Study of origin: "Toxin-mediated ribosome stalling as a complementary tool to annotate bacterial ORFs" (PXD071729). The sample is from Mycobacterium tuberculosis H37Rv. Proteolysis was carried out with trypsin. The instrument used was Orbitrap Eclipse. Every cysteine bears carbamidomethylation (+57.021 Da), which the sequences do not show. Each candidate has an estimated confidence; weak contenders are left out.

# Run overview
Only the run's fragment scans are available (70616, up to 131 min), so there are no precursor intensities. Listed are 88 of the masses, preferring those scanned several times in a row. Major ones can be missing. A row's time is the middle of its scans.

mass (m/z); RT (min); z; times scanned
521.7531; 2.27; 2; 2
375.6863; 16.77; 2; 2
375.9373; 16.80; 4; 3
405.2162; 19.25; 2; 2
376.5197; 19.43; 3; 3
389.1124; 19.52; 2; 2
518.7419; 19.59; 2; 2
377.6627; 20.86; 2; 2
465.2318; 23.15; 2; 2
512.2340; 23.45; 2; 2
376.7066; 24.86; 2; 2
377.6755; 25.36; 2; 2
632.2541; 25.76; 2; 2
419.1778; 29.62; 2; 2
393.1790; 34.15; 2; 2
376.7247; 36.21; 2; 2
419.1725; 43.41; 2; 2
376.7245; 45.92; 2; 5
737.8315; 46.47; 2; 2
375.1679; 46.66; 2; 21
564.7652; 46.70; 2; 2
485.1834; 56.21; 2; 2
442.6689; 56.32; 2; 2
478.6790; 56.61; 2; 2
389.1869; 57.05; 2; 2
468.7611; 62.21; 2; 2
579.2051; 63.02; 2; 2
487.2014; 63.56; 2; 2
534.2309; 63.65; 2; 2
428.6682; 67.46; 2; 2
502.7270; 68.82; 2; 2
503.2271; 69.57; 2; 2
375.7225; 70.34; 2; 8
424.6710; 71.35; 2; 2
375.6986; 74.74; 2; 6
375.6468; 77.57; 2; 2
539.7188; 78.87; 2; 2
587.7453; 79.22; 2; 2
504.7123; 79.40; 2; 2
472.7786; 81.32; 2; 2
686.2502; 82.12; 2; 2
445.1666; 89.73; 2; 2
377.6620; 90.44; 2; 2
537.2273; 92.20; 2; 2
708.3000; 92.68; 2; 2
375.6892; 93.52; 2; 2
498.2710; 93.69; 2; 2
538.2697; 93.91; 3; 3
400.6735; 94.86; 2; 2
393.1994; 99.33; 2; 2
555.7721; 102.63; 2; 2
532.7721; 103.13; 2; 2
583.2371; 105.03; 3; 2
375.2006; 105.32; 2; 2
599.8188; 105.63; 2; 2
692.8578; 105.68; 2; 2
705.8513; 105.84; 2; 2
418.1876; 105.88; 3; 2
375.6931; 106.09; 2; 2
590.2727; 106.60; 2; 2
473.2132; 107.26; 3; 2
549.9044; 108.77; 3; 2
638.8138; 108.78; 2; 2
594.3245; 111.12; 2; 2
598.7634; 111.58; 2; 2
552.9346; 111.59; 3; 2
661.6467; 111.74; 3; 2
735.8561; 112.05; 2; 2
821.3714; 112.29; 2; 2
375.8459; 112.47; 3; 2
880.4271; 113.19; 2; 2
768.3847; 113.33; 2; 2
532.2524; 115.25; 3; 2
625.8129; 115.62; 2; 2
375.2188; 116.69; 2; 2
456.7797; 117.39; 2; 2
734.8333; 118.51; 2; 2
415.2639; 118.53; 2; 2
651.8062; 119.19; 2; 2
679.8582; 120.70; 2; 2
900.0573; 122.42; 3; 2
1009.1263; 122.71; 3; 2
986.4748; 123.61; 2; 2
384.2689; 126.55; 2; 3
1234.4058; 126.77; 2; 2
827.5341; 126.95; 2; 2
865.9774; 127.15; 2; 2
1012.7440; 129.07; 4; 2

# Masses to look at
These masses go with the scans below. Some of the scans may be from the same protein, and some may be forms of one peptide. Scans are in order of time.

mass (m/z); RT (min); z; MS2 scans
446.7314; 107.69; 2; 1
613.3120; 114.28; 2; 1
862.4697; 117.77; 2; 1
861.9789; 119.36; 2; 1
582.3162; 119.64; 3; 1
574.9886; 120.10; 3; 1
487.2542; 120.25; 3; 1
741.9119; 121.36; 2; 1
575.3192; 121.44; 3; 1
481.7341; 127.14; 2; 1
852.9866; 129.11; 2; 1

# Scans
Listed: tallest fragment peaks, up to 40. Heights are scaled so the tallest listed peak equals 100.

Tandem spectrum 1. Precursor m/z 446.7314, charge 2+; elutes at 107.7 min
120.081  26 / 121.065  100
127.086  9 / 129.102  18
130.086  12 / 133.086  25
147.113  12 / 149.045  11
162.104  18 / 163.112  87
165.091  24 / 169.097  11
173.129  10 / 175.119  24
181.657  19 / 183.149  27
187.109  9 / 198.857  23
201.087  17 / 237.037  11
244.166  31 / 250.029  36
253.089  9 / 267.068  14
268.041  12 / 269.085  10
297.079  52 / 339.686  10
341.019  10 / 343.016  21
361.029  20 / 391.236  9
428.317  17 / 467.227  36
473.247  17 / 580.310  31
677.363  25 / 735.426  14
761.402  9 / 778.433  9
Interpretation: not identified

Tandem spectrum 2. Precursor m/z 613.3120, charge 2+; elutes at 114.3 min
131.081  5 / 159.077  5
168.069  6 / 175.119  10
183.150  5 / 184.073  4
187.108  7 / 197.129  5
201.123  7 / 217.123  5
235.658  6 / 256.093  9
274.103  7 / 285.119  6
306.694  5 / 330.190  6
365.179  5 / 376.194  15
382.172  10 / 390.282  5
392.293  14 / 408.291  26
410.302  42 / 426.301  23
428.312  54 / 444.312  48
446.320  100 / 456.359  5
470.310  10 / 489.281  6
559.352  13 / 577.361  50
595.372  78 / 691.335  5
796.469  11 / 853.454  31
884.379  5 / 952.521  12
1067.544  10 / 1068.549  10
Interpretation: ASDVN[-17.0265]GPLINSR
Confidence: moderate, 70%
Explained peaks:
131.081  5 (a2) / 159.077  5 (b2)
168.069  6 (unassigned) / 175.119  10 (y1)
183.150  5 (unassigned) / 184.073  4 (unassigned)
187.108  7 (unassigned) / 197.129  5 (unassigned)
201.123  7 (unassigned) / 217.123  5 (unassigned)
235.658  6 (unassigned) / 256.093  9 (b3-H2O)
274.103  7 (b3) / 285.119  6 (unassigned)
306.694  5 (unassigned) / 330.190  6 (unassigned)
365.179  5 (unassigned) / 376.194  15 (y3)
382.172  10 (unassigned) / 390.282  5 (unassigned)
392.293  14 (unassigned) / 408.291  26 (unassigned)
410.302  42 (unassigned) / 426.301  23 (unassigned)
428.312  54 (unassigned) / 444.312  48 (unassigned)
446.320  100 (unassigned) / 456.359  5 (unassigned)
470.310  10 (unassigned) / 489.281  6 (y4)
559.352  13 (unassigned) / 577.361  50 (unassigned)
595.372  78 (unassigned) / 691.335  5 (unassigned)
796.469  11 (unassigned) / 853.454  31 (y8)
884.379  5 (unassigned) / 952.521  12 (y9)
1067.544  10 (y10) / 1068.549  10 (y10 isotope)

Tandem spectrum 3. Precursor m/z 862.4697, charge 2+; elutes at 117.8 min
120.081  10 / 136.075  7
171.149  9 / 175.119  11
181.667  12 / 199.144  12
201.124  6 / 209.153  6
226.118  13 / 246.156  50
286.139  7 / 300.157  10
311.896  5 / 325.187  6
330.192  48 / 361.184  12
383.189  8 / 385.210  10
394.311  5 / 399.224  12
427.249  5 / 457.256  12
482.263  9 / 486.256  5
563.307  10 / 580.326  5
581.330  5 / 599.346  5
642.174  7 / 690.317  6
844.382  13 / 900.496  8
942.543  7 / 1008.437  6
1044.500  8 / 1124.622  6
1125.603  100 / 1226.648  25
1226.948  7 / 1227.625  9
Interpretation: VVADLTPQNQALLN[+0.9840]AR
Confidence: very high, 99%
Explained peaks:
120.081  10 (unassigned) / 136.075  7 (unassigned)
171.149  9 (a2) / 175.119  11 (y1)
181.667  12 (unassigned) / 199.144  12 (b2)
201.124  6 (unassigned) / 209.153  6 (unassigned)
226.118  13 (internal-PQ) / 246.156  50 (y2)
286.139  7 (internal-VAD) / 300.157  10 (internal-ADL)
311.896  5 (unassigned) / 325.187  6 (unassigned)
330.192  48 (unassigned) / 361.184  12 (y3)
383.189  8 (unassigned) / 385.210  10 (b4)
394.311  5 (unassigned) / 399.224  12 (internal-VADL)
427.249  5 (unassigned) / 457.256  12 (unassigned)
482.263  9 (unassigned) / 486.256  5 (unassigned)
563.307  10 (y10++) / 580.326  5 (unassigned)
581.330  5 (b6-H2O) / 599.346  5 (b6)
642.174  7 (unassigned) / 690.317  6 (unassigned)
844.382  13 (unassigned) / 900.496  8 (y8)
942.543  7 (unassigned) / 1008.437  6 (unassigned)
1044.500  8 (unassigned) / 1124.622  6 (unassigned)
1125.603  100 (y10) / 1226.648  25 (y11)
1226.948  7 (unassigned) / 1227.625  9 (unassigned)

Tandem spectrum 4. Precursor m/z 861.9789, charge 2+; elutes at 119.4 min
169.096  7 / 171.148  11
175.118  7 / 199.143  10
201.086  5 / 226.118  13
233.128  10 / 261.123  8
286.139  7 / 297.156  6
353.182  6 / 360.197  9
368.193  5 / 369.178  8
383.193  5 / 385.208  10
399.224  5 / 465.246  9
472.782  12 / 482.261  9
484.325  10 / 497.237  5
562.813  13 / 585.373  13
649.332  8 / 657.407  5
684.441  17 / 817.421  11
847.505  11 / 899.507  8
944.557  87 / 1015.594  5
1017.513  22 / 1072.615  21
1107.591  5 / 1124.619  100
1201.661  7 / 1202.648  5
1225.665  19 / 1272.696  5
Compared with scan 3, the neutral mass is about 0.98 Da lighter. The peaks in common include that scan's b2, b4 and y1. Moved by the same mass, divided by the ion's charge: that scan's y3 to 360.20, y8 to 899.51, y10 to 1124.62, y10++ to 562.81, y11 to 1225.67.
Interpretation: VVADLTPQNQALLNAR
Confidence: very high, 99%
Explained peaks:
169.096  7 (unassigned) / 171.148  11 (a2)
175.118  7 (y1) / 199.143  10 (b2)
201.086  5 (unassigned) / 226.118  13 (unassigned)
233.128  10 (unassigned) / 261.123  8 (unassigned)
286.139  7 (internal-VAD) / 297.156  6 (unassigned)
353.182  6 (unassigned) / 360.197  9 (y3)
368.193  5 (unassigned) / 369.178  8 (unassigned)
383.193  5 (unassigned) / 385.208  10 (b4)
399.224  5 (internal-VADL) / 465.246  9 (unassigned)
472.782  12 (unassigned) / 482.261  9 (unassigned)
484.325  10 (unassigned) / 497.237  5 (unassigned)
562.813  13 (y10++) / 585.373  13 (unassigned)
649.332  8 (unassigned) / 657.407  5 (y6)
684.441  17 (unassigned) / 817.421  11 (unassigned)
847.505  11 (unassigned) / 899.507  8 (y8)
944.557  87 (unassigned) / 1015.594  5 (unassigned)
1017.513  22 (unassigned) / 1072.615  21 (unassigned)
1107.591  5 (y10-NH3) / 1124.619  100 (y10)
1201.661  7 (unassigned) / 1202.648  5 (unassigned)
1225.665  19 (y11) / 1272.696  5 (unassigned)
Likely interfering peptide: AEPAPSPPAAQPAGAAEGAPYVTPLVR, 3+, precursor 862.45. Ions: b2 201.09, b4 369.18, y4 484.33, y5 585.37, y6 684.44, y7 847.51, y8 944.56, y9 1015.59, y10 1072.62, y11 1201.66, y12 1272.70

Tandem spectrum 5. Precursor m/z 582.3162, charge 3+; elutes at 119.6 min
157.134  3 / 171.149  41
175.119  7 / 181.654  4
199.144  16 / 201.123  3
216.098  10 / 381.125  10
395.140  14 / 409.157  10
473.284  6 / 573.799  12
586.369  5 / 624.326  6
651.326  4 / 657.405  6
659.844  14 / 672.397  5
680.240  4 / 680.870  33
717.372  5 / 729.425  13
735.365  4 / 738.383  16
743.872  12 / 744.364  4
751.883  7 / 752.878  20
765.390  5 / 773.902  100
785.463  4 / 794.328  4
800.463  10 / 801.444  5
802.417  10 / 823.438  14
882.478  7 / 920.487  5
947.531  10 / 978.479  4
Interpretation: not identified

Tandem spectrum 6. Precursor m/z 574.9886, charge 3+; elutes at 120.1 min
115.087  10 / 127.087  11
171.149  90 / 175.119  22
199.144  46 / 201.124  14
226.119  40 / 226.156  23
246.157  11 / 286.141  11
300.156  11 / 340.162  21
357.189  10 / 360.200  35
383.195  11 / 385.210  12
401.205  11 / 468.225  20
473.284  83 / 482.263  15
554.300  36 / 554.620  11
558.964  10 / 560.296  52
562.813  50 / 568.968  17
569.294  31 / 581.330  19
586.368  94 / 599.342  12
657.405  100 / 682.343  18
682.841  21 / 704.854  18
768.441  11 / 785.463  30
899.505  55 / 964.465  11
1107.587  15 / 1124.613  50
The same neutral mass as scan 4, at another charge. Recurring here: scan 4's b2, b4, y1, y3, y6, y8, y10 and y10++.
Interpretation: VVADLTPQNQALLNAR
Confidence: very high, 99%
Explained peaks:
115.087  10 (unassigned) / 127.087  11 (unassigned)
171.149  90 (a2) / 175.119  22 (y1)
199.144  46 (b2) / 201.124  14 (unassigned)
226.119  40 (internal-PQ) / 226.156  23 (unassigned)
246.157  11 (y2) / 286.141  11 (internal-VAD)
300.156  11 (internal-ADL) / 340.162  21 (internal-PQN)
357.189  10 (unassigned) / 360.200  35 (y3)
383.195  11 (unassigned) / 385.210  12 (b4)
401.205  11 (internal-ADLT) / 468.225  20 (unassigned)
473.284  83 (y4) / 482.263  15 (unassigned)
554.300  36 (y10-NH3++) / 554.620  11 (unassigned)
558.964  10 (unassigned) / 560.296  52 (unassigned)
562.813  50 (y10++) / 568.968  17 (unassigned)
569.294  31 (unassigned) / 581.330  19 (b6-H2O)
586.368  94 (y5) / 599.342  12 (b6)
657.405  100 (y6) / 682.343  18 (unassigned)
682.841  21 (unassigned) / 704.854  18 (unassigned)
768.441  11 (y7-NH3) / 785.463  30 (y7)
899.505  55 (y8) / 964.465  11 (unassigned)
1107.587  15 (y10-NH3) / 1124.613  50 (y10)

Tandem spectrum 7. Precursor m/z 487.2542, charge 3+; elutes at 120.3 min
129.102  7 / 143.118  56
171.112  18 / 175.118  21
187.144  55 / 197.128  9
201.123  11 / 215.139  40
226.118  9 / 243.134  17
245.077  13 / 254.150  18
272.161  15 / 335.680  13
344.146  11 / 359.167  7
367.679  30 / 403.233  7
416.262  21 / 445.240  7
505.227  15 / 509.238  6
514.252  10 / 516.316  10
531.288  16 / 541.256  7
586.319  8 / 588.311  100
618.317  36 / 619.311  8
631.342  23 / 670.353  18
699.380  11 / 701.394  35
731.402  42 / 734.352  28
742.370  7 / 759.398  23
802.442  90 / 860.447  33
Interpretation: VEDVLGLPQNTM[+15.9949]K
Confidence: high, 90%
Explained peaks:
129.102  7 (y1-H2O) / 143.118  56 (unassigned)
171.112  18 (unassigned) / 175.118  21 (unassigned)
187.144  55 (unassigned) / 197.128  9 (unassigned)
201.123  11 (a2) / 215.139  40 (unassigned)
226.118  9 (unassigned) / 243.134  17 (unassigned)
245.077  13 (unassigned) / 254.150  18 (unassigned)
272.161  15 (unassigned) / 335.680  13 (y6-CH4SO++)
344.146  11 (b3) / 359.167  7 (y6-NH3++)
367.679  30 (y6++) / 403.233  7 (unassigned)
416.262  21 (unassigned) / 445.240  7 (y4-CH4SO)
505.227  15 (unassigned) / 509.238  6 (y4)
514.252  10 (unassigned) / 516.316  10 (unassigned)
531.288  16 (unassigned) / 541.256  7 (unassigned)
586.319  8 (unassigned) / 588.311  100 (unassigned)
618.317  36 (unassigned) / 619.311  8 (unassigned)
631.342  23 (unassigned) / 670.353  18 (y6-CH4SO)
699.380  11 (unassigned) / 701.394  35 (unassigned)
731.402  42 (unassigned) / 734.352  28 (y6)
742.370  7 (unassigned) / 759.398  23 (unassigned)
802.442  90 (unassigned) / 860.447  33 (unassigned)
Likely interfering peptide: AVTLGDLQR, 2+, precursor 486.78. Ions: b2 171.11, y1 175.12, b3 272.16, y3 416.26, y4 531.29, y5 588.31, y6 701.39, y7 802.44

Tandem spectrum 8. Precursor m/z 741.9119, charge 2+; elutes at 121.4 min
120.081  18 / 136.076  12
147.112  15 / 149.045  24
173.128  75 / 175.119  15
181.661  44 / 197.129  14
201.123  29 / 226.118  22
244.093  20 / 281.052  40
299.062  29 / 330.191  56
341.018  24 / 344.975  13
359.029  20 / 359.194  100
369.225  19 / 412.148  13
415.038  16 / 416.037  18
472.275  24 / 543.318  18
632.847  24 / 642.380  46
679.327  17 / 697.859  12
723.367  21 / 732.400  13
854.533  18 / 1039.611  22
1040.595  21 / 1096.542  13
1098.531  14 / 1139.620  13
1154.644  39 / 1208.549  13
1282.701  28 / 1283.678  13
Interpretation: TVQDGQLVVALPDK
Confidence: very high, 99%
Explained peaks:
120.081  18 (unassigned) / 136.076  12 (unassigned)
147.112  15 (y1) / 149.045  24 (unassigned)
173.128  75 (a2) / 175.119  15 (unassigned)
181.661  44 (unassigned) / 197.129  14 (unassigned)
201.123  29 (b2) / 226.118  22 (unassigned)
244.093  20 (internal-QD) / 281.052  40 (unassigned)
299.062  29 (unassigned) / 330.191  56 (unassigned)
341.018  24 (unassigned) / 344.975  13 (unassigned)
359.029  20 (unassigned) / 359.194  100 (y3)
369.225  19 (unassigned) / 412.148  13 (unassigned)
415.038  16 (unassigned) / 416.037  18 (unassigned)
472.275  24 (y4) / 543.318  18 (y5)
632.847  24 (y12-H2O++) / 642.380  46 (y6)
679.327  17 (unassigned) / 697.859  12 (unassigned)
723.367  21 (unassigned) / 732.400  13 (unassigned)
854.533  18 (y8) / 1039.611  22 (y10)
1040.595  21 (unassigned) / 1096.542  13 (unassigned)
1098.531  14 (unassigned) / 1139.620  13 (unassigned)
1154.644  39 (y11) / 1208.549  13 (unassigned)
1282.701  28 (y12) / 1283.678  13 (unassigned)

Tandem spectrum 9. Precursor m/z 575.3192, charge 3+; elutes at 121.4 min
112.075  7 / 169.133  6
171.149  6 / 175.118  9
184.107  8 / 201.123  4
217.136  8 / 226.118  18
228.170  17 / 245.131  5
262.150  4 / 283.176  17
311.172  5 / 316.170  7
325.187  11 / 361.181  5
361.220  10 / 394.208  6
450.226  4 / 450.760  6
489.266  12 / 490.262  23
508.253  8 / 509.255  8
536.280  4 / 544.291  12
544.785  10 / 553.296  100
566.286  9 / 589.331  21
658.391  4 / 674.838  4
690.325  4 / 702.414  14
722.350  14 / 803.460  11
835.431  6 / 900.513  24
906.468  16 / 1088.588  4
Interpretation: no confident match

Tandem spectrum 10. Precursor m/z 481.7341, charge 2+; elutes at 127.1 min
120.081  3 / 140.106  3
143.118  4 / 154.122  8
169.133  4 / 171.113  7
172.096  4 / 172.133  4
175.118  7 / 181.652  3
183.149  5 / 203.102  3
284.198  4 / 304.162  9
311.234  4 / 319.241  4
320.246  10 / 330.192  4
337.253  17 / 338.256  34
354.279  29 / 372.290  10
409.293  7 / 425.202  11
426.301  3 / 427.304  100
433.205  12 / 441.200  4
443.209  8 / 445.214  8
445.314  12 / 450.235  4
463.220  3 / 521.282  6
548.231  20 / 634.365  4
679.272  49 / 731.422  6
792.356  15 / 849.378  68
Interpretation: IGIMDEER
Confidence: very high, 99%
Explained peaks:
120.081  3 (unassigned) / 140.106  3 (unassigned)
143.118  4 (a2) / 154.122  8 (unassigned)
169.133  4 (unassigned) / 171.113  7 (b2)
172.096  4 (unassigned) / 172.133  4 (unassigned)
175.118  7 (y1) / 181.652  3 (unassigned)
183.149  5 (unassigned) / 203.102  3 (unassigned)
284.198  4 (b3) / 304.162  9 (y2)
311.234  4 (unassigned) / 319.241  4 (unassigned)
320.246  10 (unassigned) / 330.192  4 (unassigned)
337.253  17 (unassigned) / 338.256  34 (unassigned)
354.279  29 (unassigned) / 372.290  10 (unassigned)
409.293  7 (unassigned) / 425.202  11 (unassigned)
426.301  3 (unassigned) / 427.304  100 (unassigned)
433.205  12 (y3) / 441.200  4 (unassigned)
443.209  8 (unassigned) / 445.214  8 (unassigned)
445.314  12 (unassigned) / 450.235  4 (unassigned)
463.220  3 (unassigned) / 521.282  6 (unassigned)
548.231  20 (y4) / 634.365  4 (unassigned)
679.272  49 (y5) / 731.422  6 (unassigned)
792.356  15 (y6) / 849.378  68 (y7)

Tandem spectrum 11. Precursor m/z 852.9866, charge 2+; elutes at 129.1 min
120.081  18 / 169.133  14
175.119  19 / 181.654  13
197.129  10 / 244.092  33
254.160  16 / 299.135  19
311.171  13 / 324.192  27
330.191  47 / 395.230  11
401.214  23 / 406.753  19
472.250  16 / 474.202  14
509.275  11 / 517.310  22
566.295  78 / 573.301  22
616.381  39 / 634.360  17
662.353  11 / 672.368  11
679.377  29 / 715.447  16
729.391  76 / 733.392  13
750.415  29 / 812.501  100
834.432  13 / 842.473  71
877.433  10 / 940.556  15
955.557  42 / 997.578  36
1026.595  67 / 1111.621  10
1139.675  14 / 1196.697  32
Interpretation: [-17.0265]-QVIANGLAIIGVTAPER
Confidence: very high, 99%
Explained peaks:
120.081  18 (unassigned) / 169.133  14 (unassigned)
175.119  19 (y1) / 181.654  13 (unassigned)
197.129  10 (unassigned) / 244.092  33 (unassigned)
254.160  16 (unassigned) / 299.135  19 (unassigned)
311.171  13 (unassigned) / 324.192  27 (b3)
330.191  47 (unassigned) / 395.230  11 (b4)
401.214  23 (y3) / 406.753  19 (unassigned)
472.250  16 (y4) / 474.202  14 (unassigned)
509.275  11 (b5) / 517.310  22 (unassigned)
566.295  78 (b6) / 573.301  22 (y5)
616.381  39 (unassigned) / 634.360  17 (unassigned)
662.353  11 (b7-NH3) / 672.368  11 (y6)
679.377  29 (b7) / 715.447  16 (unassigned)
729.391  76 (y7) / 733.392  13 (b8-NH3)
750.415  29 (b8) / 812.501  100 (unassigned)
834.432  13 (unassigned) / 842.473  71 (y8)
877.433  10 (unassigned) / 940.556  15 (unassigned)
955.557  42 (y9) / 997.578  36 (unassigned)
1026.595  67 (y10) / 1111.621  10 (unassigned)
1139.675  14 (y11) / 1196.697  32 (y12)

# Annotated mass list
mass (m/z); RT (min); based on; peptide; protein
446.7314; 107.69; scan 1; unknown; -
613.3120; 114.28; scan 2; ASDVN[-17.0265]GPLINSR (uncertain); glcB, if the peptide is right
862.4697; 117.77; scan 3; VVADLTPQNQALLN[+0.9840]AR; glcB
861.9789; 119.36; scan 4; VVADLTPQNQALLNAR; glcB
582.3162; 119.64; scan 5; unknown; -
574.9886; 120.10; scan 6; VVADLTPQNQALLNAR; glcB
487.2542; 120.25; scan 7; VEDVLGLPQNTM[+15.9949]K; glcB
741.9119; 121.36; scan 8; TVQDGQLVVALPDK; glcB
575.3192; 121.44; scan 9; unknown; -
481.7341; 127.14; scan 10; IGIMDEER; glcB
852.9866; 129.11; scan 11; [-17.0265]-QVIANGLAIIGVTAPER; argS

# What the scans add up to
- Scans 3, 4, 6, 7, 8 and 10: 4 peptides of Malate synthase G (glcB, P9WK17). These scans cover residues 42-57, 194-207 and 416-436 of its 741 residues. Scan 2 may belong here too.